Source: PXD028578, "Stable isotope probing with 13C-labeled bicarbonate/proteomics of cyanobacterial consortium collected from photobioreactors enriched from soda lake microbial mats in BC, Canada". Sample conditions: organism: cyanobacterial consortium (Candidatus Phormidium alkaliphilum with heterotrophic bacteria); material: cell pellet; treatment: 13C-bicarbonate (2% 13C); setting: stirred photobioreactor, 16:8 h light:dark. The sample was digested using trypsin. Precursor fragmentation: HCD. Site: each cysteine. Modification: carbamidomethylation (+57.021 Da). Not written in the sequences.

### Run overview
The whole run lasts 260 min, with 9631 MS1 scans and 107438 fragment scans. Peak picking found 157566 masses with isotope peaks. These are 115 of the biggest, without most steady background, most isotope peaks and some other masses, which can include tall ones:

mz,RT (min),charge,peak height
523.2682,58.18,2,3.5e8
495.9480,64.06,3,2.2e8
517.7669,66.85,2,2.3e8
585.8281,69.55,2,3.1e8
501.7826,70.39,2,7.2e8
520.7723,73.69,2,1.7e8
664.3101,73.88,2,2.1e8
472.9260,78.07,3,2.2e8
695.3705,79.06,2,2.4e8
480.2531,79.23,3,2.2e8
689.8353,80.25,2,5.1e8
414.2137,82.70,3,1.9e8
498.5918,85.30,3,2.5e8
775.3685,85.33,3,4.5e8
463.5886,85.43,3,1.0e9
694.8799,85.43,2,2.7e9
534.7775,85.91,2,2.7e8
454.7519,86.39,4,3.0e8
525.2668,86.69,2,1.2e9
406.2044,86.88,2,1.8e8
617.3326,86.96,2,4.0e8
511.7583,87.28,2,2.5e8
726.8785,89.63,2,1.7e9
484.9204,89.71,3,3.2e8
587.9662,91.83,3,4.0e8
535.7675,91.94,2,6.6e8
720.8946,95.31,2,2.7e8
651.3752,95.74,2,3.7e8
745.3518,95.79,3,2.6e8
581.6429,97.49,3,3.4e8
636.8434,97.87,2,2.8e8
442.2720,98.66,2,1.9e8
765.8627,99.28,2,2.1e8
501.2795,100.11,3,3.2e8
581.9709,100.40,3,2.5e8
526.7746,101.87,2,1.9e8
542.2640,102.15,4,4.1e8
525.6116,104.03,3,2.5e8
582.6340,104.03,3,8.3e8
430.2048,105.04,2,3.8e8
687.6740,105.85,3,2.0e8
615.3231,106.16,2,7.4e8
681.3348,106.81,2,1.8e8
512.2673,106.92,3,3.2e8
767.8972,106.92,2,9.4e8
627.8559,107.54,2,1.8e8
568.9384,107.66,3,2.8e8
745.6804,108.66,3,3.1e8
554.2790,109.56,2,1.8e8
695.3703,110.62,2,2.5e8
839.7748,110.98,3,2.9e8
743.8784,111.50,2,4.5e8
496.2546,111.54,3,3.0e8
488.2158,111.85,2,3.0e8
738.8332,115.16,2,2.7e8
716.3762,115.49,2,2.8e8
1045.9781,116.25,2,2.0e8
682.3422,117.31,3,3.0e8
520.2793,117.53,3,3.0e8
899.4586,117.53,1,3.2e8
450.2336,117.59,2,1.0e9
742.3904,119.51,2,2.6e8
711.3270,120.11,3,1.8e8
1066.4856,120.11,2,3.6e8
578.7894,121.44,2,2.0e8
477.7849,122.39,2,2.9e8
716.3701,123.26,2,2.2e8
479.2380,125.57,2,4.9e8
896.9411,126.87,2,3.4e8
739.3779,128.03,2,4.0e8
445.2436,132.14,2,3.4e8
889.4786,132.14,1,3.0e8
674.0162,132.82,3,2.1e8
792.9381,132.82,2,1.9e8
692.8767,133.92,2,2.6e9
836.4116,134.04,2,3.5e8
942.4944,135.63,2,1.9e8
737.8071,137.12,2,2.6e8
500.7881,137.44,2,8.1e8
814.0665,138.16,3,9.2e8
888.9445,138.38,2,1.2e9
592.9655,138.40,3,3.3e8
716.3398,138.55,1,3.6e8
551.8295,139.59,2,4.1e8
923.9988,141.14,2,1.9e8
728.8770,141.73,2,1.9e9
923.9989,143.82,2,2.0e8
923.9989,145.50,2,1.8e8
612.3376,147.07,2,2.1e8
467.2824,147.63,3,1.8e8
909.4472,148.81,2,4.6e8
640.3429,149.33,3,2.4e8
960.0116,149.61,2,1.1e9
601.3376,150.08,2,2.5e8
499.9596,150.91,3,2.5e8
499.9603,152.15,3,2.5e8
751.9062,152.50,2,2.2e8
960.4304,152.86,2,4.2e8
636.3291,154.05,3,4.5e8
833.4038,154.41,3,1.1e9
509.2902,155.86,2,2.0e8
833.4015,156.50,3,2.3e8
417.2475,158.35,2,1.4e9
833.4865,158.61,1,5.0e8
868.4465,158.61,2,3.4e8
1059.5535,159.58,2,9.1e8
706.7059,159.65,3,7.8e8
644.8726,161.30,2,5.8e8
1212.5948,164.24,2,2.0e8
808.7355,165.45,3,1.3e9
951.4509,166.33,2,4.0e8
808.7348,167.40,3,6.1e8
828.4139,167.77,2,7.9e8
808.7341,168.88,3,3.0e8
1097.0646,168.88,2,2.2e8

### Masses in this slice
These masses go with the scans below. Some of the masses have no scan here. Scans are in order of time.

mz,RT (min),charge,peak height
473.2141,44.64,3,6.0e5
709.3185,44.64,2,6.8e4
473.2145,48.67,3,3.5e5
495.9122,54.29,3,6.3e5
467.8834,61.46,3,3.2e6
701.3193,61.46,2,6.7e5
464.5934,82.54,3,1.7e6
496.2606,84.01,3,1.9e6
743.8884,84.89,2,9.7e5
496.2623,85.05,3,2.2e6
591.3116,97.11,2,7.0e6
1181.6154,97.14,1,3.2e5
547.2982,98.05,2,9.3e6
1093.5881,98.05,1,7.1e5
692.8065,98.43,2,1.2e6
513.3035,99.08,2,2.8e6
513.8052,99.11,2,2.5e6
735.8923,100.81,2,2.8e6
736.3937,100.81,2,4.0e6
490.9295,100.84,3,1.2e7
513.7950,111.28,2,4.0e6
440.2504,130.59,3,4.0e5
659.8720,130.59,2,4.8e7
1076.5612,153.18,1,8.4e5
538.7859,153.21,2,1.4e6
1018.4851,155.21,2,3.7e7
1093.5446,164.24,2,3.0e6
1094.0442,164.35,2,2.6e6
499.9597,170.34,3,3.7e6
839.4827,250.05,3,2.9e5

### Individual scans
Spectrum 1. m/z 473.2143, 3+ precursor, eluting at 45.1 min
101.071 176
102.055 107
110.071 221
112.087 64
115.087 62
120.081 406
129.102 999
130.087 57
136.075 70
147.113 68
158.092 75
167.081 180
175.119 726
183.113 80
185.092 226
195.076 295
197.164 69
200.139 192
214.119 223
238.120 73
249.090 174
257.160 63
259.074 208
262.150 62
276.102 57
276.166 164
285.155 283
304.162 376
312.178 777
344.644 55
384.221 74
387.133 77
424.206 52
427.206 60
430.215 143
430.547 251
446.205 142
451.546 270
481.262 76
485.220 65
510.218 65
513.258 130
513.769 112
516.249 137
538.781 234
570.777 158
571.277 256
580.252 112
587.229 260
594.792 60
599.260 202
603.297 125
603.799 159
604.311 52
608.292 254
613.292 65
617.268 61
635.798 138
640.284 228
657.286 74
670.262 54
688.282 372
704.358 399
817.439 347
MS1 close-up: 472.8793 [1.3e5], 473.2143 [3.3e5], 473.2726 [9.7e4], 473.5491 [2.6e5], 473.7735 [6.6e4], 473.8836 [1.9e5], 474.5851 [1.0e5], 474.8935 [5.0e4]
Leading candidate: QM[Oxidation]QVNITCDHR [99%]
Marked peaks: 101.071 = a1+ | 110.071 = immonium H | 112.087 = immonium R-NH3 | 158.092 = y1-NH3+ | 175.119 = y1+ | 259.074 = b2-NH3+ | 276.102 = b2+ | 312.178 = y2+ | 344.644 = y5++ | 387.133 = b3-NH3+ | 427.206 = y3+ | 485.220 = b4-H2O+ | 587.229 = y4+ | 599.260 = b5-H2O+ | 617.268 = b5+ | 670.262 = y5-H2O+ | 688.282 = y5+

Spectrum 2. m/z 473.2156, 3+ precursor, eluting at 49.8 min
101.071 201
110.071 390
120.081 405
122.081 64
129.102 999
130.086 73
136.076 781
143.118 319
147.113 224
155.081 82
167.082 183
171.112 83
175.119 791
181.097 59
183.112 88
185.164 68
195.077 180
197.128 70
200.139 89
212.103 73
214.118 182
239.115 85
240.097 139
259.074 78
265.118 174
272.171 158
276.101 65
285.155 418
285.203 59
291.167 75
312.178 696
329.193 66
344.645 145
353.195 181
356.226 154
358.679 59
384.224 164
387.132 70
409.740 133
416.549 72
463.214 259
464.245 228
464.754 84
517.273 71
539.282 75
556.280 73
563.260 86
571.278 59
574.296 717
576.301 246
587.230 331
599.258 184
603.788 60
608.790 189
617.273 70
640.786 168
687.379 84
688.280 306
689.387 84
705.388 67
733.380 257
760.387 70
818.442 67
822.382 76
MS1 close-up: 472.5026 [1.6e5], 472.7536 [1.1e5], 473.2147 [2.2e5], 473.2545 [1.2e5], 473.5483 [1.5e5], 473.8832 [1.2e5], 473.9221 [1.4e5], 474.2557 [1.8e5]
Same precursor as scan 1, but 5 min later. Recurring here: scan 1's b2+, b5+, y1+, y2+, y4+, y5+ and y5++.
Leading candidate: QM[Oxidation]QVNITCDHR [99%]
Marked peaks: 101.071 = a1+ | 110.071 = immonium H | 175.119 = y1+ | 212.103 = b2-CH4SO+ | 259.074 = b2-NH3+ | 276.101 = b2+ | 312.178 = y2+ | 344.645 = y5++ | 387.132 = b3-NH3+ | 563.260 = y9-NH3++ | 587.230 = y4+ | 599.258 = b5-H2O+ | 617.273 = b5+ | 688.280 = y5+

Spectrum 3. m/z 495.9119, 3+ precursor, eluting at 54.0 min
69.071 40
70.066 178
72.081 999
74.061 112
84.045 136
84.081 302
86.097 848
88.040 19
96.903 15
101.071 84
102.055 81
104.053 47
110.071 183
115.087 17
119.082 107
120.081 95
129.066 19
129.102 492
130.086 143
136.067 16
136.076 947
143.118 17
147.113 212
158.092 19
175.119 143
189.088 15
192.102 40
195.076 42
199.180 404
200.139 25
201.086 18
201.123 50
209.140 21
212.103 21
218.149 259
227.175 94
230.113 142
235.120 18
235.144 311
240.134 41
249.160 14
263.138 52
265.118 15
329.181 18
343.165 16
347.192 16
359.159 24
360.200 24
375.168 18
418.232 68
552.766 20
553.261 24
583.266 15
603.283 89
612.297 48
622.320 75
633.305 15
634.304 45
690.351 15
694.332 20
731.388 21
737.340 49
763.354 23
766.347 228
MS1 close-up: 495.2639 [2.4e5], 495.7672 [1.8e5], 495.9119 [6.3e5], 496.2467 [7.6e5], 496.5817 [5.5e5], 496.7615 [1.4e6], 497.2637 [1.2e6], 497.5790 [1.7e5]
Leading candidate: VYTQEKDGFAEAK [99%]
Marked peaks: 72.081 = immonium V | 74.061 = y1++ | 84.045 = immonium E-H2O | 84.081 = immonium K-NH3 | 88.040 = immonium D | 101.071 = immonium Q | 102.055 = immonium E | 120.081 = immonium F | 129.102 = y1-H2O+ | 130.086 = y1-NH3+ | 136.076 = immonium Y | 147.113 = y1+ | 200.139 = y2-H2O+ | 201.086 = AE internal | 201.123 = y2-NH3+ | 212.103 = TQ-H2O internal | 218.149 = y2+ | 230.113 = TQ internal | 235.144 = a2+ | 263.138 = b2+ | 265.118 = YT internal | 329.181 = y3-H2O+ | 347.192 = y3+ | 418.232 = y4+ | 552.766 = y10-H2O++ | 553.261 = y10-NH3++ | 603.283 = b5-H2O+ | 612.297 = y11++ | 622.320 = y6+ | 737.340 = y7+

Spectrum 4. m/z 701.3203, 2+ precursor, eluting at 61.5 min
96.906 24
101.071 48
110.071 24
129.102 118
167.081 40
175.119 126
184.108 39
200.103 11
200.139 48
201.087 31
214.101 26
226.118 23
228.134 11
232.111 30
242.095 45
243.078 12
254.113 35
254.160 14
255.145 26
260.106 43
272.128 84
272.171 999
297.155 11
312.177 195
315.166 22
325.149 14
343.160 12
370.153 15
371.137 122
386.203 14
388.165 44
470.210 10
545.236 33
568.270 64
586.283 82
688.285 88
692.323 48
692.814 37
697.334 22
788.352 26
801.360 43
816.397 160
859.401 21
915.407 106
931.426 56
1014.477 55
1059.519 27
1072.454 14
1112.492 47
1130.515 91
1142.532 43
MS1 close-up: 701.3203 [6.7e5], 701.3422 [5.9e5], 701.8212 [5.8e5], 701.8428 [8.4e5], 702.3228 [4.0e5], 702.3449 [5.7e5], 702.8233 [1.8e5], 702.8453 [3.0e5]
Compared with scan 1, this peptide measures about 16.00 Da lighter. Recurring here: that scan's y1+, y2+ and y5+. Shifted by that mass: that scan's b2+ to 260.106.
Leading candidate: QMQVNITCDHR [99%]
Marked peaks: 101.071 = a1+ | 110.071 = immonium H | 175.119 = y1+ | 232.111 = a2+ | 242.095 = b2-H2O+ | 243.078 = b2-NH3+ | 260.106 = b2+ | 312.177 = y2+ | 370.153 = b3-H2O+ | 371.137 = b3-NH3+ | 388.165 = b3+ | 470.210 = b4-NH3+ | 688.285 = y5+ | 692.814 = parent-NH3++ | 697.334 = b6-NH3+ | 801.360 = y6+ | 915.407 = y7+ | 1014.477 = y8+ | 1072.454 = b9-H2O+ | 1142.532 = y9+
Probably co-isolated: EAAAKDPANFDPR (2+), giving 201.087 = b2+ | 272.171 = y2+ | 343.160 = b4+ | 586.283 = b6+ | 816.397 = y7+ | 931.426 = y8+ | 1059.519 = y9+ | 1130.515 = b11+

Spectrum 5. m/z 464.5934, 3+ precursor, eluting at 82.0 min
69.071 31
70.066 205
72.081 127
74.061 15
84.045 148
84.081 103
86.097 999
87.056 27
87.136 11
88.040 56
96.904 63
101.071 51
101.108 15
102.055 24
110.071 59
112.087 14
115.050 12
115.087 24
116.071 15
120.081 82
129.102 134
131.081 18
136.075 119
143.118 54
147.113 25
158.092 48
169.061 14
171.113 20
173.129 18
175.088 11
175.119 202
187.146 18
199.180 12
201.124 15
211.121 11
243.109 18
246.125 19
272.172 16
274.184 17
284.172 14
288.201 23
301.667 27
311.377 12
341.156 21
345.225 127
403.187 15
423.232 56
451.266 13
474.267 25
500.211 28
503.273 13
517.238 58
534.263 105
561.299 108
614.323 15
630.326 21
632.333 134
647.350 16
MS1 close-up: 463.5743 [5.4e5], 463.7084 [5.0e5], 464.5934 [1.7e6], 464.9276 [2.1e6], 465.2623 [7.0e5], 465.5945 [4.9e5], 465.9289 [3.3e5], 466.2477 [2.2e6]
Leading candidate: KYNQILASEGIR [99%]
Marked peaks: 84.045 = immonium E-H2O | 84.081 = immonium K-NH3 | 86.097 = immonium L/I | 87.056 = immonium N | 101.071 = immonium Q | 101.108 = a1+ | 102.055 = immonium E | 112.087 = immonium R-NH3 | 136.075 = immonium Y | 143.118 = GI-CO internal | 158.092 = y1-NH3+ | 171.113 = GI internal | 175.119 = y1+ | 243.109 = NQ internal | 288.201 = y2+ | 345.225 = y3+ | 474.267 = y4+ | 517.238 = b4-NH3+ | 534.263 = b4+ | 561.299 = y5+ | 614.323 = y6-H2O+ | 630.326 = b5-NH3+ | 632.333 = y6+ | 647.350 = b5+

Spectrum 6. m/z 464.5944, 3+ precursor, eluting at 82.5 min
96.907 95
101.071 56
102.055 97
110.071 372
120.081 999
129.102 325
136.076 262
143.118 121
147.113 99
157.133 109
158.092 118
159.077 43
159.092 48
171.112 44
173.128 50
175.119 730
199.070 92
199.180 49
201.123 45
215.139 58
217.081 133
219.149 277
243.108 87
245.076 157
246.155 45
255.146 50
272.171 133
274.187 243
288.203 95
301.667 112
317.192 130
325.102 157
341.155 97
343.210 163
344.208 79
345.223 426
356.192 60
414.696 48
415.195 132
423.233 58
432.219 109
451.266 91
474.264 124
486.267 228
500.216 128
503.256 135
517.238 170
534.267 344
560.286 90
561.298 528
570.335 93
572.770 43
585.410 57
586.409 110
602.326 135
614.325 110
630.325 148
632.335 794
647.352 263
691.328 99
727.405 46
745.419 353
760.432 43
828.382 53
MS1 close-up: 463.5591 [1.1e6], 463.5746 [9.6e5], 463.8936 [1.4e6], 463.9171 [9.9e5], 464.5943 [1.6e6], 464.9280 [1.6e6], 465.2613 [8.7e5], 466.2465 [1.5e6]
Same precursor as scan 5. The peaks in common include scan 5's b4+, b5+, y1+, y2+, y3+, y4+, y5+ and y6+.
Leading candidate: KYNQILASEGIR [99%]
Marked peaks: 101.071 = immonium Q | 102.055 = immonium E | 136.076 = immonium Y | 143.118 = GI-CO internal | 158.092 = y1-NH3+ | 159.077 = AS internal | 171.112 = GI internal | 175.119 = y1+ | 199.070 = SE-H2O internal | 217.081 = SE internal | 243.108 = NQ internal | 288.203 = y2+ | 345.223 = y3+ | 356.192 = NQI internal | 474.264 = y4+ | 517.238 = b4-NH3+ | 534.267 = b4+ | 561.298 = y5+ | 614.325 = y6-H2O+ | 630.325 = b5-NH3+ | 632.335 = y6+ | 647.352 = b5+ | 727.405 = y7-H2O+ | 745.419 = y7+ | 760.432 = b6+

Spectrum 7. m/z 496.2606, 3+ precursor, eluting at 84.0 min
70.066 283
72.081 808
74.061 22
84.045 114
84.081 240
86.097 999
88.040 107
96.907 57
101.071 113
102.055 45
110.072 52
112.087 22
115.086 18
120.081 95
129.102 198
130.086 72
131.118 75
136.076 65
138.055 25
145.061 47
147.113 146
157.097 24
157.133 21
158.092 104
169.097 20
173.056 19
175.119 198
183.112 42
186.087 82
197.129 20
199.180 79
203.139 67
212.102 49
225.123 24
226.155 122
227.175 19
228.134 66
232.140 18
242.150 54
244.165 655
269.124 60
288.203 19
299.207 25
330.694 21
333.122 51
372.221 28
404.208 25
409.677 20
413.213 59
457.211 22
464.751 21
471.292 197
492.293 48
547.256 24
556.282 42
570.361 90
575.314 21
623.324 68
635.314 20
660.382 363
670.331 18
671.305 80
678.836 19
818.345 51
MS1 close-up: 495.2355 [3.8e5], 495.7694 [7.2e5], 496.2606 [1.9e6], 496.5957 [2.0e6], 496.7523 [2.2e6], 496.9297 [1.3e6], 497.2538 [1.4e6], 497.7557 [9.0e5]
Leading candidate: DGQRVDM[Oxidation]VVGAVPK [99%]
Marked peaks: 70.066 = immonium P | 72.081 = immonium V | 74.061 = y1++ | 84.045 = immonium Q-NH3 | 84.081 = immonium K-NH3 | 88.040 = a1+ | 101.071 = immonium Q | 112.087 = immonium R-NH3 | 129.102 = y1-H2O+ | 130.086 = y1-NH3+ | 145.061 = a2+ | 147.113 = y1+ | 173.056 = b2+ | 226.155 = y2-H2O+ | 228.134 = VGA internal | 244.165 = y2+ | 409.677 = b7++ | 457.211 = b4+ | 471.292 = y5+ | 556.282 = b5+ | 570.361 = y6+ | 671.305 = b6+ | 818.345 = b7+

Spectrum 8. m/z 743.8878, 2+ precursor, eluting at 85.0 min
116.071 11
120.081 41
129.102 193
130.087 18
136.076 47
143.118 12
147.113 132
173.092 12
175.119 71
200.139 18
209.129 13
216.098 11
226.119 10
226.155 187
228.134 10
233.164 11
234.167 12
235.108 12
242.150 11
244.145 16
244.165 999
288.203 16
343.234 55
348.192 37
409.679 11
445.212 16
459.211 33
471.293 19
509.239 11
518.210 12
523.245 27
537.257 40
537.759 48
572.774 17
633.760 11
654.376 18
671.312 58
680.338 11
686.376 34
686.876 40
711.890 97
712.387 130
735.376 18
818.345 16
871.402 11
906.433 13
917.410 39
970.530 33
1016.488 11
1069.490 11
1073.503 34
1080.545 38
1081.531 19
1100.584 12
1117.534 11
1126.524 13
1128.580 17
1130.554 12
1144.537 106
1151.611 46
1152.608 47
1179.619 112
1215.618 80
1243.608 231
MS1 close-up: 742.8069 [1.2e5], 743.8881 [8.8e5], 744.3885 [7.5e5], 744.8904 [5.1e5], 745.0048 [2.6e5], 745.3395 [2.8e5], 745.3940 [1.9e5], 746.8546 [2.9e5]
The same neutral mass as scan 7, at another charge. Recurring here: scan 7's b6+, b7+, b7++, y1+, y2+ and y5+.
Leading candidate: DGQRVDM[Oxidation]VVGAVPK [99%]
Marked peaks: 129.102 = y1-H2O+ | 130.087 = y1-NH3+ | 147.113 = y1+ | 226.155 = y2-H2O+ | 228.134 = VGA internal | 244.165 = y2+ | 343.234 = y3+ | 409.679 = b7++ | 459.211 = b8++ | 471.293 = y5+ | 537.257 = b10++ | 537.759 = b10++ 13C | 572.774 = b11++ | 654.376 = y13-CH4SO++ | 671.312 = b6+ | 686.376 = y13++ | 686.876 = y13++ 13C | 711.890 = parent-CH4SO++ | 712.387 = parent-CH4SO++ 13C | 735.376 = parent-NH3++ | 818.345 = b7+ | 917.410 = b8+ | 1016.488 = b9+ | 1073.503 = b10+ | 1080.545 = b11-CH4SO+ | 1126.524 = b11-H2O+ | 1144.537 = b11+ | 1179.619 = b12-CH4SO+ | 1215.618 = a12+ | 1243.608 = b12+

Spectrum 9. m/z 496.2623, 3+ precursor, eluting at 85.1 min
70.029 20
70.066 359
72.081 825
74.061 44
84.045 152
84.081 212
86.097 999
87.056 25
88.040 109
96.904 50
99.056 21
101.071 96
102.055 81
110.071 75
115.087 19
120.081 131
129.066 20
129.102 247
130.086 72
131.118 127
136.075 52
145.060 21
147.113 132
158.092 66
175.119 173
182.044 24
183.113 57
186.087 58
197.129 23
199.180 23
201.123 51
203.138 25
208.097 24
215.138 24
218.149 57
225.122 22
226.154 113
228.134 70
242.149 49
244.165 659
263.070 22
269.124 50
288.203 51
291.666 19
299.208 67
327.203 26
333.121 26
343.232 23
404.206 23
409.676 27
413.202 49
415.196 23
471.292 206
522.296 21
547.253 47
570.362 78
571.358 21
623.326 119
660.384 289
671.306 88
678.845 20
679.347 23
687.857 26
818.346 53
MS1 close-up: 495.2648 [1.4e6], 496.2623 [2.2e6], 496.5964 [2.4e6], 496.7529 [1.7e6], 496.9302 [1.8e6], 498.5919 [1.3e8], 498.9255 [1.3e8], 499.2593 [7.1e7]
Same neutral mass as scan 8, at another charge and at about the same time. Shared peaks include scan 8's b6+, b7+, b7++, y1+, y2+, y3+ and y5+.
Leading candidate: DGQRVDM[Oxidation]VVGAVPK [99%]
Marked peaks: 70.066 = immonium P | 72.081 = immonium V | 74.061 = y1++ | 84.045 = immonium Q-NH3 | 84.081 = immonium K-NH3 | 88.040 = a1+ | 101.071 = immonium Q | 129.102 = y1-H2O+ | 130.086 = y1-NH3+ | 145.060 = a2+ | 147.113 = y1+ | 226.154 = y2-H2O+ | 228.134 = VGA internal | 244.165 = y2+ | 327.203 = VVGA internal | 343.232 = y3+ | 409.676 = b7++ | 471.292 = y5+ | 570.362 = y6+ | 671.306 = b6+ | 818.346 = b7+

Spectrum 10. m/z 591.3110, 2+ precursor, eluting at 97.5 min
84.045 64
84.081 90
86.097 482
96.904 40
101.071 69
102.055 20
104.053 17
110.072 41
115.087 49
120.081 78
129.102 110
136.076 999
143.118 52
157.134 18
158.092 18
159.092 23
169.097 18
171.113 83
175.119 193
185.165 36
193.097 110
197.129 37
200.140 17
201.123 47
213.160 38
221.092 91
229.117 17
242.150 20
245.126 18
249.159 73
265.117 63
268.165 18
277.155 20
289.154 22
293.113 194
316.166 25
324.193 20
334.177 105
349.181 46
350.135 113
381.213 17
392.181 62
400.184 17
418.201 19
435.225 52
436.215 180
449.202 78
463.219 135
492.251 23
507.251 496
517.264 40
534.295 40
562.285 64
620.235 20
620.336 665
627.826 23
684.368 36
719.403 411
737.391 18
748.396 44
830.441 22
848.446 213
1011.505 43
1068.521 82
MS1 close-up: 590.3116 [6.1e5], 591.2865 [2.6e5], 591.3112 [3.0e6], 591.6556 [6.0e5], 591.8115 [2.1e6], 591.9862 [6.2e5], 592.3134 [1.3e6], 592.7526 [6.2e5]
Leading candidate: LGYEVIASSSR [99%]
Marked peaks: 84.045 = immonium E-H2O | 86.097 = immonium L/I | 102.055 = immonium E | 136.076 = immonium Y | 143.118 = a2+ | 158.092 = y1-NH3+ | 171.113 = b2+ | 175.119 = y1+ | 185.165 = VI-CO internal | 193.097 = GY-CO internal | 201.123 = EV-CO internal | 213.160 = VI internal | 221.092 = GY internal | 229.117 = EV internal | 245.126 = y2-NH3+ | 265.117 = YE-CO internal | 293.113 = YE internal | 316.166 = b3-H2O+ | 334.177 = b3+ | 349.181 = y3+ | 350.135 = GYE internal | 392.181 = YEV internal | 418.201 = y4-H2O+ | 435.225 = a4+ | 436.215 = y4+ | 449.202 = GYEV internal | 463.219 = b4+ | 507.251 = y5+ | 534.295 = a5+ | 562.285 = b5+ | 620.336 = y6+ | 719.403 = y7+ | 830.441 = y8-H2O+ | 848.446 = y8+ | 1011.505 = y9+ | 1068.521 = y10+

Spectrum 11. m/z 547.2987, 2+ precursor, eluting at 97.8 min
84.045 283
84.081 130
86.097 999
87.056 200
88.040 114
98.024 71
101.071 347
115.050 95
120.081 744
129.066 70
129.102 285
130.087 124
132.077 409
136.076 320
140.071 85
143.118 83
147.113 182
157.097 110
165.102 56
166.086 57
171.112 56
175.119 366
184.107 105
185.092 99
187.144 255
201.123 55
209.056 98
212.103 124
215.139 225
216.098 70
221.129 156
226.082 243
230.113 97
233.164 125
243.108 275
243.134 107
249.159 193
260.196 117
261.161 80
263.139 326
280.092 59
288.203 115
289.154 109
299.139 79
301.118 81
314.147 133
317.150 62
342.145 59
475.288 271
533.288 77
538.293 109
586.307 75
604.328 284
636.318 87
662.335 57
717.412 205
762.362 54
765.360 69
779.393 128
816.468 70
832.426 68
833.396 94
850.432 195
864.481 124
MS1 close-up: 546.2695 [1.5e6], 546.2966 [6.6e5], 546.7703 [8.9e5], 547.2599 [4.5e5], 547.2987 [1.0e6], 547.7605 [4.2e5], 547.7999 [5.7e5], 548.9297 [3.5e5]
Leading candidate: QTFLESQLK [99%]
Marked peaks: 84.045 = immonium E-H2O | 84.081 = immonium K-NH3 | 86.097 = immonium L/I | 101.071 = a1+ | 120.081 = immonium F | 129.102 = y1-H2O+ | 130.087 = y1-NH3+ | 147.113 = y1+ | 212.103 = b2-H2O+ | 230.113 = b2+ | 260.196 = y2+ | 475.288 = y4+ | 538.293 = parent-H2O++ | 604.328 = y5+ | 717.412 = y6+ | 864.481 = y7+

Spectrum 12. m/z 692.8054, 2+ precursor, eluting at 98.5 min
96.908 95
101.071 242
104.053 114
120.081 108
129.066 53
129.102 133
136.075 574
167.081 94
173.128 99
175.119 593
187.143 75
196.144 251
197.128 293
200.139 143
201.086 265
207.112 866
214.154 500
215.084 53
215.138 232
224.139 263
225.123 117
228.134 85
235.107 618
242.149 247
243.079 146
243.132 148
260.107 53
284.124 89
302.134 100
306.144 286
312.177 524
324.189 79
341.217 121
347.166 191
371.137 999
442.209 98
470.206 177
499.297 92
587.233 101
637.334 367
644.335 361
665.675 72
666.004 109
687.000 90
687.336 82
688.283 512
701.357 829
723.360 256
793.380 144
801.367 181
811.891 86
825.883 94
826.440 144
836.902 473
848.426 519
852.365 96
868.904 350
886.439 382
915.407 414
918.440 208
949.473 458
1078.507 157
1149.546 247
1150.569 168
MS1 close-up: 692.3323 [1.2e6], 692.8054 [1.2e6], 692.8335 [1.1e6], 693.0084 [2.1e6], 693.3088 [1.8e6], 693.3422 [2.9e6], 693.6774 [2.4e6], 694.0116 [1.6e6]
Relative to scan 4, this peptide measures about 17.03 Da lighter. The peaks in common include scan 4's y1+, y2+, y5+, y6+ and y7+. Shifted by that mass: scan 4's b2+ to 243.079, b3+ to 371.137.
Leading candidate: [Gln->pyro-Glu]-QMQVNITCDHR [99%]
Marked peaks: 101.071 = immonium Q | 104.053 = immonium M | 175.119 = y1+ | 215.084 = a2+ | 243.079 = b2+ | 312.177 = y2+ | 371.137 = b3+ | 442.209 = a4+ | 470.206 = b4+ | 587.233 = y4+ | 688.283 = y5+ | 801.367 = y6+ | 915.407 = y7+
Probably co-isolated: AYAETFGPTVGDR (2+), giving 235.107 = b2+ | 306.144 = b3+ | 347.166 = y3+ | 644.335 = y6+ | 701.357 = y7+ | 848.426 = y8+ | 949.473 = y9+ | 1078.507 = y10+ | 1149.546 = y11+

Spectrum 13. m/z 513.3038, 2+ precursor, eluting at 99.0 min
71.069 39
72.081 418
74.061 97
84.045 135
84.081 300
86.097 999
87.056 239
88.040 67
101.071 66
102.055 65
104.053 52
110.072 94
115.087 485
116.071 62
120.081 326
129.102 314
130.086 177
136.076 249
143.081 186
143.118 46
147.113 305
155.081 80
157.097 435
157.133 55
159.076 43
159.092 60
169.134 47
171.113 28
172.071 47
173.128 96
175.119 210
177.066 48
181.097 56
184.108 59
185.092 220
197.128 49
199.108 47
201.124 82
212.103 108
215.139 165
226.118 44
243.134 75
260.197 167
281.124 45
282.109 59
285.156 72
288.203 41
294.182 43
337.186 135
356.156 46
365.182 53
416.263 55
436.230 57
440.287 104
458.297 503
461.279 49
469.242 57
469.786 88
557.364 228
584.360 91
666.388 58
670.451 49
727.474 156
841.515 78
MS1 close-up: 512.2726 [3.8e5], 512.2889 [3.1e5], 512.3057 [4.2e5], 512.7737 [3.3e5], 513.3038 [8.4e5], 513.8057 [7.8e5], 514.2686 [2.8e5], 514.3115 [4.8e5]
Leading candidate: SPNGIVPTLK [99%]
Marked peaks: 72.081 = immonium V | 74.061 = immonium T | 84.081 = immonium K-NH3 | 86.097 = immonium L/I | 87.056 = immonium N | 129.102 = y1-H2O+ | 130.086 = y1-NH3+ | 143.118 = GI-CO internal | 147.113 = y1+ | 157.097 = a2+ | 169.134 = VP-CO internal | 171.113 = GI internal | 172.071 = NG internal | 181.097 = PT-H2O internal | 184.108 = PN-CO internal | 185.092 = b2+ | 197.128 = VP internal | 199.108 = PT internal | 212.103 = PN internal | 215.139 = TL internal | 260.197 = y2+ | 281.124 = b3-H2O+ | 282.109 = b3-NH3+ | 285.156 = NGI internal | 356.156 = b4+ | 440.287 = y4-H2O+ | 458.297 = y4+ | 461.279 = y9-NH3++ | 469.242 = b5+ | 469.786 = y9++ | 557.364 = y5+ | 670.451 = y6+ | 727.474 = y7+ | 841.515 = y8+

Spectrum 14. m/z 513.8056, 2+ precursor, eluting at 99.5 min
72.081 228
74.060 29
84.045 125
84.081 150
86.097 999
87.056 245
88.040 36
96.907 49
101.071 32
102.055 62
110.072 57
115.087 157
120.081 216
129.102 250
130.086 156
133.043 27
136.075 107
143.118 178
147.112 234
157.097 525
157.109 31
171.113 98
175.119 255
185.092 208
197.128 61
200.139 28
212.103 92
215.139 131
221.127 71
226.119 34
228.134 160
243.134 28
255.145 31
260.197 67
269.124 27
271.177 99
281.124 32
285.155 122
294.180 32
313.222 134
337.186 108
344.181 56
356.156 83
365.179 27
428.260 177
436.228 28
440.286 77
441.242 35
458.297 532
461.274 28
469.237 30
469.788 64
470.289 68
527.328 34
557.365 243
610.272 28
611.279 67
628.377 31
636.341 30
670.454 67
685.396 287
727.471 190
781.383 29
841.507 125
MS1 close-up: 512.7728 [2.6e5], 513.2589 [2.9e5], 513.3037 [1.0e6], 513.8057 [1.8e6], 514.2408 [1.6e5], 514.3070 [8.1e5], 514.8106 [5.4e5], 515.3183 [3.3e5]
Leading candidate: SPNGIVPTLK via the M+1 peak [99%]
Marked peaks: 72.081 = immonium V | 74.060 = immonium T | 84.081 = immonium K-NH3 | 86.097 = immonium L/I | 87.056 = immonium N | 129.102 = y1-H2O+ | 130.086 = y1-NH3+ | 143.118 = GI-CO internal | 147.112 = y1+ | 157.097 = a2+ | 171.113 = GI internal | 185.092 = b2+ | 197.128 = VP internal | 212.103 = PN internal | 215.139 = TL internal | 260.197 = y2+ | 269.124 = PNG internal | 281.124 = b3-H2O+ | 285.155 = NGI internal | 356.156 = b4+ | 440.286 = y4-H2O+ | 441.242 = a5+ | 458.297 = y4+ | 461.274 = y9-NH3++ | 469.237 = b5+ | 469.788 = y9++ | 470.289 = y9++ 13C | 557.365 = y5+ | 670.454 = y6+ | 727.471 = y7+ | 841.507 = y8+

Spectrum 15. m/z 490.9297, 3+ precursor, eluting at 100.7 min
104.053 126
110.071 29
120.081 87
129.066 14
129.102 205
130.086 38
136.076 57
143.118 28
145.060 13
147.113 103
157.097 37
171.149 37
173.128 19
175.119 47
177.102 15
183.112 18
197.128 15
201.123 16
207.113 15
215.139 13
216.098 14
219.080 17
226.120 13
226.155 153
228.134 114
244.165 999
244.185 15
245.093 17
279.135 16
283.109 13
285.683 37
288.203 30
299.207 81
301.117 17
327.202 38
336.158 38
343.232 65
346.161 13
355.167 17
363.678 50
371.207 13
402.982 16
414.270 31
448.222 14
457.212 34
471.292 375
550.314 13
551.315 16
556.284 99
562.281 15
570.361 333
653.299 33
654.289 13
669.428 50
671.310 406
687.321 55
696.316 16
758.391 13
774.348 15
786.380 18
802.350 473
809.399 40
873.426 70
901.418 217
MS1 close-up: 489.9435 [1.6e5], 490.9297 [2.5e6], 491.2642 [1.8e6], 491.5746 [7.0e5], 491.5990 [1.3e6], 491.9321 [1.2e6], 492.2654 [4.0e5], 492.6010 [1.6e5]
Relative to scan 7, the neutral mass is about 15.99 Da lighter. Shared peaks include scan 7's b4+, b5+, b6+, y1+, y2+, y5+ and y6+. Shifted by that mass: scan 7's b7+ to 802.350.
Leading candidate: DGQRVDMVVGAVPK [99%]
Marked peaks: 104.053 = immonium M | 129.066 = GA internal | 129.102 = y1-H2O+ | 130.086 = y1-NH3+ | 145.060 = a2+ | 147.113 = y1+ | 157.097 = VG internal | 197.128 = VP internal | 226.155 = y2-H2O+ | 228.134 = VGA internal | 244.165 = y2+ | 285.683 = y6++ | 301.117 = b3+ | 327.202 = VVGA internal | 336.158 = b6++ | 343.232 = y3+ | 414.270 = y4+ | 457.212 = b4+ | 471.292 = y5+ | 556.284 = b5+ | 570.361 = y6+ | 653.299 = b6-H2O+ | 654.289 = b6-NH3+ | 669.428 = y7+ | 671.310 = b6+ | 802.350 = b7+ | 873.426 = a8+ | 901.418 = b8+

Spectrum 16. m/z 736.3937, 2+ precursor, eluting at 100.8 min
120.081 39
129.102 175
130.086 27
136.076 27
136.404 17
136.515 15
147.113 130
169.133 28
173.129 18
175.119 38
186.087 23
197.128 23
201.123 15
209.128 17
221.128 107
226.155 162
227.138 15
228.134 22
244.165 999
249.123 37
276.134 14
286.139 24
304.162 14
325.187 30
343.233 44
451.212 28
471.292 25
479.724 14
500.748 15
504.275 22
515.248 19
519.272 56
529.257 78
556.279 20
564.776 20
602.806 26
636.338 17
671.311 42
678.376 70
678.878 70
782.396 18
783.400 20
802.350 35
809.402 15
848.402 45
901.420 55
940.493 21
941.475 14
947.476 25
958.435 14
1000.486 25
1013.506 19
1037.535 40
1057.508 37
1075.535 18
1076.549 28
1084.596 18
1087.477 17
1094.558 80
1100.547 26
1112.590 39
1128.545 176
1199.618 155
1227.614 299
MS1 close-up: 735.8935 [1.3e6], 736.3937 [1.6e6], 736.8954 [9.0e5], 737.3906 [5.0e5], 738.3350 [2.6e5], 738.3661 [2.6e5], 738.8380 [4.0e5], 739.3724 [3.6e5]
Leading candidate: DGQRVDMVVGAVPK via the M+1 peak [99%]
Marked peaks: 129.102 = y1-H2O+ | 130.086 = y1-NH3+ | 147.113 = y1+ | 169.133 = VP-CO internal | 186.087 = GQ internal | 197.128 = VP internal | 226.155 = y2-H2O+ | 227.138 = y2-NH3+ | 228.134 = VGA internal | 244.165 = y2+ | 325.187 = GAVP internal | 343.233 = y3+ | 451.212 = b8++ | 471.292 = y5+ | 500.748 = b9++ | 529.257 = b10++ | 556.279 = b5+ | 564.776 = b11++ | 671.311 = b6+ | 678.376 = y13++ | 678.878 = y13++ 13C | 802.350 = b7+ | 901.420 = b8+ | 1000.486 = b9+ | 1057.508 = b10+ | 1100.547 = a11+ | 1128.545 = b11+ | 1199.618 = a12+ | 1227.614 = b12+

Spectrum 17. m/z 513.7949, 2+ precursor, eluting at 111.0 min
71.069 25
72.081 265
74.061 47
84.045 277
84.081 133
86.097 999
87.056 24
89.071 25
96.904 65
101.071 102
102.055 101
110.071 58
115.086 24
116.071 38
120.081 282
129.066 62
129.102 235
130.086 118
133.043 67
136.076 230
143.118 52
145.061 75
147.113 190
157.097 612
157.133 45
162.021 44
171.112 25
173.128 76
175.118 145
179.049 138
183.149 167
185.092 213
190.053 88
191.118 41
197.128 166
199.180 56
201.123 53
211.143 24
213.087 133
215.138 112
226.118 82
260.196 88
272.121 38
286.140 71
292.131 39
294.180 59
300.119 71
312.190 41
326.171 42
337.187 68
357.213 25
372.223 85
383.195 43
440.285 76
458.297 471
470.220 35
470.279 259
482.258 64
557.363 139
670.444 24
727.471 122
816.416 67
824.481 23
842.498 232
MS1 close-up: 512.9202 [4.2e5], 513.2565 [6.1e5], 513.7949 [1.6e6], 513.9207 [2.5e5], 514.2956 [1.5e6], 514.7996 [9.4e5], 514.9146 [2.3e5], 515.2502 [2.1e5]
Relative to scan 13, the neutral mass is about 0.98 Da heavier. The peaks in common include scan 13's b2+, y1+, y2+, y4+, y5+, y6+ and y7+. Shifted by that mass, divided by the ion's charge: scan 13's b5+ to 470.220, y8+ to 842.498, y9++ to 470.279.
Leading candidate: SPN[Deamidated]GIVPTLK [99%]
Marked peaks: 72.081 = immonium V | 74.061 = immonium T | 84.081 = immonium K-NH3 | 86.097 = immonium L/I | 129.102 = y1-H2O+ | 130.086 = y1-NH3+ | 143.118 = GI-CO internal | 147.113 = y1+ | 157.097 = a2+ | 171.112 = GI internal | 185.092 = b2+ | 197.128 = VP internal | 213.087 = PN[Deamidated] internal | 215.138 = TL internal | 260.196 = y2+ | 272.121 = a3+ | 286.140 = N[Deamidated]GI internal | 294.180 = PTL-H2O internal | 300.119 = b3+ | 312.190 = PTL internal | 383.195 = PN[Deamidated]GI internal | 440.285 = y4-H2O+ | 458.297 = y4+ | 470.220 = b5+ | 470.279 = y9++ | 482.258 = PN[Deamidated]GIV internal | 557.363 = y5+ | 670.444 = y6+ | 727.471 = y7+ | 824.481 = y8-H2O+ | 842.498 = y8+

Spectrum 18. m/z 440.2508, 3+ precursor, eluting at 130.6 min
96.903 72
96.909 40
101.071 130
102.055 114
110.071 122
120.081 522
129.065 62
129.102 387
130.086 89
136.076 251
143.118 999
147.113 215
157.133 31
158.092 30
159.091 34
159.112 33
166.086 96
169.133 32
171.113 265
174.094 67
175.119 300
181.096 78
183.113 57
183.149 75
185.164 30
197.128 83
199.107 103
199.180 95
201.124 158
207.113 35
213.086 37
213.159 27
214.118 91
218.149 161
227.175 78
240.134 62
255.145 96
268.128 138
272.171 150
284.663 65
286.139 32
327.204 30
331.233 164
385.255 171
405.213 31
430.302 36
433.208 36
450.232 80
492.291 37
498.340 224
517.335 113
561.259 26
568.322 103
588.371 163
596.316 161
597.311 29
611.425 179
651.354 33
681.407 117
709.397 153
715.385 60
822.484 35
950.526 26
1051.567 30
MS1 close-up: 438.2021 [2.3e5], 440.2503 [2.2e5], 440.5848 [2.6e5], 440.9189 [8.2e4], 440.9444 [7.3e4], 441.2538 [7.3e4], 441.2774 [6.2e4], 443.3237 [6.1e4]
Leading candidate: GIPTSFQASVLAK [99%]
Marked peaks: 101.071 = immonium Q | 120.081 = immonium F | 129.102 = y1-H2O+ | 130.086 = y1-NH3+ | 143.118 = a2+ | 147.113 = y1+ | 171.113 = b2+ | 201.124 = y2-NH3+ | 218.149 = y2+ | 268.128 = PTS-H2O internal | 286.139 = PTS internal | 331.233 = y3+ | 430.302 = y4+ | 433.208 = PTSF internal | 517.335 = y5+ | 588.371 = y6+ | 950.526 = y9+ | 1051.567 = y10+

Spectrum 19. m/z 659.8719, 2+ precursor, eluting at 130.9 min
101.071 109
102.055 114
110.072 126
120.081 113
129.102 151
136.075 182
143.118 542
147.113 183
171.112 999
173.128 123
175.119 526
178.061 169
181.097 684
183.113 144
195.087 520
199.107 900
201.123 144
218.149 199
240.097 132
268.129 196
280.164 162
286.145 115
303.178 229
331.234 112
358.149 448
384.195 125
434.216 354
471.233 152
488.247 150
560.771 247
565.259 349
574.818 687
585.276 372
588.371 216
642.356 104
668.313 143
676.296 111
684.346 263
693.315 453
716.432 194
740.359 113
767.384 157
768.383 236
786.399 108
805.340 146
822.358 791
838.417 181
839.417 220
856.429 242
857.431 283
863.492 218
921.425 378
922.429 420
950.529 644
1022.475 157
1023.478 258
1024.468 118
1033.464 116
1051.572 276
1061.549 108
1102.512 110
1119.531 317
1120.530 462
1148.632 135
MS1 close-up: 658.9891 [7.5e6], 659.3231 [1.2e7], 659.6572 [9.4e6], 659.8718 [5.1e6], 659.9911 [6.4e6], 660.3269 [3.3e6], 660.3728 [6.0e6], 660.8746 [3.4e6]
The same neutral mass as scan 18, in a different charge state and at about the same time. Shared peaks include that scan's b2+, y1+, y2+, y3+, y6+, y9+ and y10+.
Leading candidate: GIPTSFQASVLAK [99%]
Marked peaks: 101.071 = immonium Q | 120.081 = immonium F | 129.102 = y1-H2O+ | 143.118 = a2+ | 147.113 = y1+ | 171.112 = b2+ | 201.123 = y2-NH3+ | 218.149 = y2+ | 331.234 = y3+ | 574.818 = y11++ | 588.371 = y6+ | 716.432 = y7+ | 863.492 = y8+ | 950.529 = y9+ | 1051.572 = y10+ | 1148.632 = y11+

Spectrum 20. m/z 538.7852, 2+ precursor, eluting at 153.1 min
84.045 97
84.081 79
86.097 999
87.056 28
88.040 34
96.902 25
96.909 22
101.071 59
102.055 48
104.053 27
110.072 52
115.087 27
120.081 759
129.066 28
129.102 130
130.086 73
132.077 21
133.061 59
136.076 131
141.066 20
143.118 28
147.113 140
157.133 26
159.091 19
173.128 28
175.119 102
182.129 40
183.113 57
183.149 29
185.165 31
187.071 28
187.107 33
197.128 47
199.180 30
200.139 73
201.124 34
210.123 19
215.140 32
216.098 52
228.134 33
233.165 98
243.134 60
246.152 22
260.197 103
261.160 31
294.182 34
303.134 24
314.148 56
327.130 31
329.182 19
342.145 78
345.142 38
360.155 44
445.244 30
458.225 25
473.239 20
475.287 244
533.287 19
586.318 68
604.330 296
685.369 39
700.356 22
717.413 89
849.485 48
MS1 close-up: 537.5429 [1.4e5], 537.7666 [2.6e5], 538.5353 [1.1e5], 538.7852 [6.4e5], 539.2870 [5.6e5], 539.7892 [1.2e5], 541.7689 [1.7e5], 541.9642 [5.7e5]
Compared with scan 11, this peptide measures about 17.03 Da lighter. The peaks in common include that scan's y1+, y2+, y4+, y5+ and y6+.
Leading candidate: [Gln->pyro-Glu]-QTFLESQLK [99%]
Marked peaks: 84.045 = a1+ | 84.081 = immonium K-NH3 | 86.097 = immonium L/I | 101.071 = immonium Q | 102.055 = immonium E | 120.081 = immonium F | 129.102 = y1-H2O+ | 130.086 = y1-NH3+ | 147.113 = y1+ | 215.140 = LE-CO internal | 216.098 = SQ internal | 233.165 = FL-CO internal | 243.134 = LE internal | 260.197 = y2+ | 261.160 = FL internal | 327.130 = ESQ-H2O internal | 329.182 = SQL internal | 342.145 = b3-H2O+ | 345.142 = ESQ internal | 360.155 = b3+ | 445.244 = a4+ | 458.225 = LESQ internal | 473.239 = b4+ | 475.287 = y4+ | 586.318 = y5-H2O+ | 604.330 = y5+ | 717.413 = y6+

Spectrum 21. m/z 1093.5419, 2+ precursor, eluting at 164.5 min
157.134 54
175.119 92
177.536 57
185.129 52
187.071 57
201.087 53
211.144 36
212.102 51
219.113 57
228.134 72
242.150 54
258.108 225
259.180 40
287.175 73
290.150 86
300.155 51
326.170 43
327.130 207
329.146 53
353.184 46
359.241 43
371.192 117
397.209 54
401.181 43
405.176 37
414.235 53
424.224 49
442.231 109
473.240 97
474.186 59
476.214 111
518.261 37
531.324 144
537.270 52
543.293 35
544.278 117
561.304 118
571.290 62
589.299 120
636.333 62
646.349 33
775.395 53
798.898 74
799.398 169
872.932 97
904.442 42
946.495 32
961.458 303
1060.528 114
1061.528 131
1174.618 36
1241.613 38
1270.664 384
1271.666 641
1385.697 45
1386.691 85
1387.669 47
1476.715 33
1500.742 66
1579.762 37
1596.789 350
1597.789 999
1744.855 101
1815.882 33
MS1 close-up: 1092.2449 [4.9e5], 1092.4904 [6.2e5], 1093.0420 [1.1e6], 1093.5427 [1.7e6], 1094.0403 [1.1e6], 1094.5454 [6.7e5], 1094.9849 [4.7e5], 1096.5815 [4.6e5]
Leading candidate: ALGEAFPN[Deamidated]DPIVGEEDATALR [75%] / ALGEAFPNDPIVGEEDATALR via the M+1 peak [10%]
Marked peaks, assuming the first: 157.134 = a2+ | 175.119 = y1+ | 185.129 = b2+ | 187.071 = GE internal | 201.087 = EA internal | 211.144 = PI internal | 219.113 = AF internal | 242.150 = b3+ | 258.108 = GEA internal | 300.155 = LGE internal | 326.170 = DPI internal | 353.184 = b4-H2O+ | 359.241 = y3+ | 371.192 = b4+ | 405.176 = GEAF internal | 414.235 = a5+ | 424.224 = b5-H2O+ | 442.231 = b5+ | 531.324 = y5+ | 561.304 = a6+ | 571.290 = b6-H2O+ | 589.299 = b6+ | 646.349 = y6+ | 775.395 = y7+ | 799.398 = y15++ | 872.932 = y16++ | 904.442 = y8+ | 961.458 = y9+ | 1060.528 = y10+ | 1061.528 = y10+ 13C | 1270.664 = y12+ | 1385.697 = y13+ | 1579.762 = y15-H2O+ | 1597.789 = y15+ | 1744.855 = y16+ | 1815.882 = y17+

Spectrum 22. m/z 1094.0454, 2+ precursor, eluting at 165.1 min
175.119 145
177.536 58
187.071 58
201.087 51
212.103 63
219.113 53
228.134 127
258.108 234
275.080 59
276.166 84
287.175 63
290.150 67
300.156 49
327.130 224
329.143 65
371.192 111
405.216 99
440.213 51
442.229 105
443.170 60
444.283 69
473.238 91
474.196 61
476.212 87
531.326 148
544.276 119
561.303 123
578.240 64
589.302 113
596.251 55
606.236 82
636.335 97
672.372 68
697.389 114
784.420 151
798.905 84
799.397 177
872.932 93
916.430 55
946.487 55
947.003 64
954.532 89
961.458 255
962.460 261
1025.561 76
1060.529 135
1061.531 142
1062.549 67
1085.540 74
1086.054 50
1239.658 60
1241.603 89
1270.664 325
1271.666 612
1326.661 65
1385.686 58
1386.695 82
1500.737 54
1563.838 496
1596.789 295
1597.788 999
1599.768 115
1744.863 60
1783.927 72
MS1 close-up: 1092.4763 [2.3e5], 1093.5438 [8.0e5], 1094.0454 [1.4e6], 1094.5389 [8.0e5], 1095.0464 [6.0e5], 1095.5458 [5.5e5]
Leading candidate: ALGEAFPN[Deamidated]DPIVGEEDATALR via the M+1 peak [60%] / ALGEAFPNDPIVGEEDATALR via the M+2 peak [30%]
Marked peaks, assuming the first: 175.119 = y1+ | 258.108 = GEA internal | 300.156 = LGE internal | 371.192 = b4+ | 442.229 = b5+ | 531.326 = y5+ | 561.303 = a6+ | 589.302 = b6+ | 799.397 = y15++ | 872.932 = y16++ | 961.458 = y9+ | 962.460 = y9+ 13C | 1060.529 = y10+ | 1061.531 = y10+ 13C | 1270.664 = y12+ | 1271.666 = y12+ 13C | 1385.686 = y13+ | 1386.695 = y13+ 13C | 1500.737 = y14+ | 1597.788 = y15+ | 1744.863 = y16+

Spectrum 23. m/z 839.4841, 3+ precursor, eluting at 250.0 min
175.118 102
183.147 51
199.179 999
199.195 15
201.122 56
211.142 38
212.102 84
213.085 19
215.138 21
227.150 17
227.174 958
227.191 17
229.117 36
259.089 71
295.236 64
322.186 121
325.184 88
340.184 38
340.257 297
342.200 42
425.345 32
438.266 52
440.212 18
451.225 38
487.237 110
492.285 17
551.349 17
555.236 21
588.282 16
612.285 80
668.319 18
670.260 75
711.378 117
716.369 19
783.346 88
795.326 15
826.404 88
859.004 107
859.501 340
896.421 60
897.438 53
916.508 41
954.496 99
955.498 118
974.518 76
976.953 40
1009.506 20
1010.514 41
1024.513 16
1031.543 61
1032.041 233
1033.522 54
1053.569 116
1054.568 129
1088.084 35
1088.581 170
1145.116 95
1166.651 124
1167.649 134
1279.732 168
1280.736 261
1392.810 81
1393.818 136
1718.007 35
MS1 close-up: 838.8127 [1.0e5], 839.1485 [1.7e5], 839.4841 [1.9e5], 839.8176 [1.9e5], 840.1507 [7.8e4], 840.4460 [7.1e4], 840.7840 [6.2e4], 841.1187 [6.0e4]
Leading candidate: LLLIDDDPNLILLVKDFLEFR via the M+2 peak [80%] / LLLIDDDPN[Deamidated]LILLVKDFLEFR via the M+1 peak [15%]
Marked peaks, assuming the first: 175.118 = y1+ | 199.179 = a2+ | 201.122 = ID-CO internal | 212.102 = PN internal | 213.085 = DP internal | 227.174 = b2+ | 229.117 = ID internal | 322.186 = y2+ | 325.184 = PNL internal | 340.257 = b3+ | 342.200 = LID internal | 438.266 = PNLI internal | 440.212 = DPNL internal | 451.225 = y3+ | 551.349 = PNLIL internal | 711.378 = y5+ | 826.404 = y6+ | 859.004 = y14++ | 859.501 = y14++ 13C | 916.508 = y15++ | 954.496 = y7+ | 955.498 = y7+ 13C | 1009.506 = b9+ | 1010.514 = b9+ 13C | 1031.543 = y17++ | 1032.041 = y17++ 13C | 1053.569 = y8+ | 1054.568 = y8+ 13C | 1088.084 = y18++ | 1088.581 = y18++ 13C | 1166.651 = y9+ | 1167.649 = y9+ 13C | 1279.732 = y10+ | 1280.736 = y10+ 13C | 1392.810 = y11+ | 1393.818 = y11+ 13C

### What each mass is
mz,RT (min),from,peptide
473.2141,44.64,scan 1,QM[Oxidation]QVNITCDHR
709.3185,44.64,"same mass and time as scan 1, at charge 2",QM[Oxidation]QVNITCDHR
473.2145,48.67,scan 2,QM[Oxidation]QVNITCDHR
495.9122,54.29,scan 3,VYTQEKDGFAEAK
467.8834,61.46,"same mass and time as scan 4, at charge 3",QMQVNITCDHR
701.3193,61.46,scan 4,QMQVNITCDHR
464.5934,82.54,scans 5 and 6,KYNQILASEGIR
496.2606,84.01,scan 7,DGQRVDM[Oxidation]VVGAVPK
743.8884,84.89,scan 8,DGQRVDM[Oxidation]VVGAVPK
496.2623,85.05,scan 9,DGQRVDM[Oxidation]VVGAVPK
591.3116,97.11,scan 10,LGYEVIASSSR
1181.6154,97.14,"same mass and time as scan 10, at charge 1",LGYEVIASSSR
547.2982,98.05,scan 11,QTFLESQLK
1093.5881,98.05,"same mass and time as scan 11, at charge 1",QTFLESQLK
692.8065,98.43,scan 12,[Gln->pyro-Glu]-QMQVNITCDHR
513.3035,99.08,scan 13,SPNGIVPTLK
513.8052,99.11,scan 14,SPNGIVPTLK via the M+1 peak
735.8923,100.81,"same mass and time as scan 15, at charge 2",DGQRVDMVVGAVPK
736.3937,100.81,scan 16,DGQRVDMVVGAVPK via the M+1 peak
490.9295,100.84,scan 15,DGQRVDMVVGAVPK
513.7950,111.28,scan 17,SPN[Deamidated]GIVPTLK
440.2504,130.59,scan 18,GIPTSFQASVLAK
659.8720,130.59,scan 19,GIPTSFQASVLAK
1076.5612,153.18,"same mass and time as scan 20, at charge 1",[Gln->pyro-Glu]-QTFLESQLK
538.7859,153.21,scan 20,[Gln->pyro-Glu]-QTFLESQLK
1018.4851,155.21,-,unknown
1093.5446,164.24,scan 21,ALGEAFPN[Deamidated]DPIVGEEDATALR (uncertain)
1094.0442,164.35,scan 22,ALGEAFPN[Deamidated]DPIVGEEDATALR via the M+1 peak (uncertain)
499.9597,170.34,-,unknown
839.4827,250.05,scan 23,LLLIDDDPNLILLVKDFLEFR via the M+2 peak (uncertain)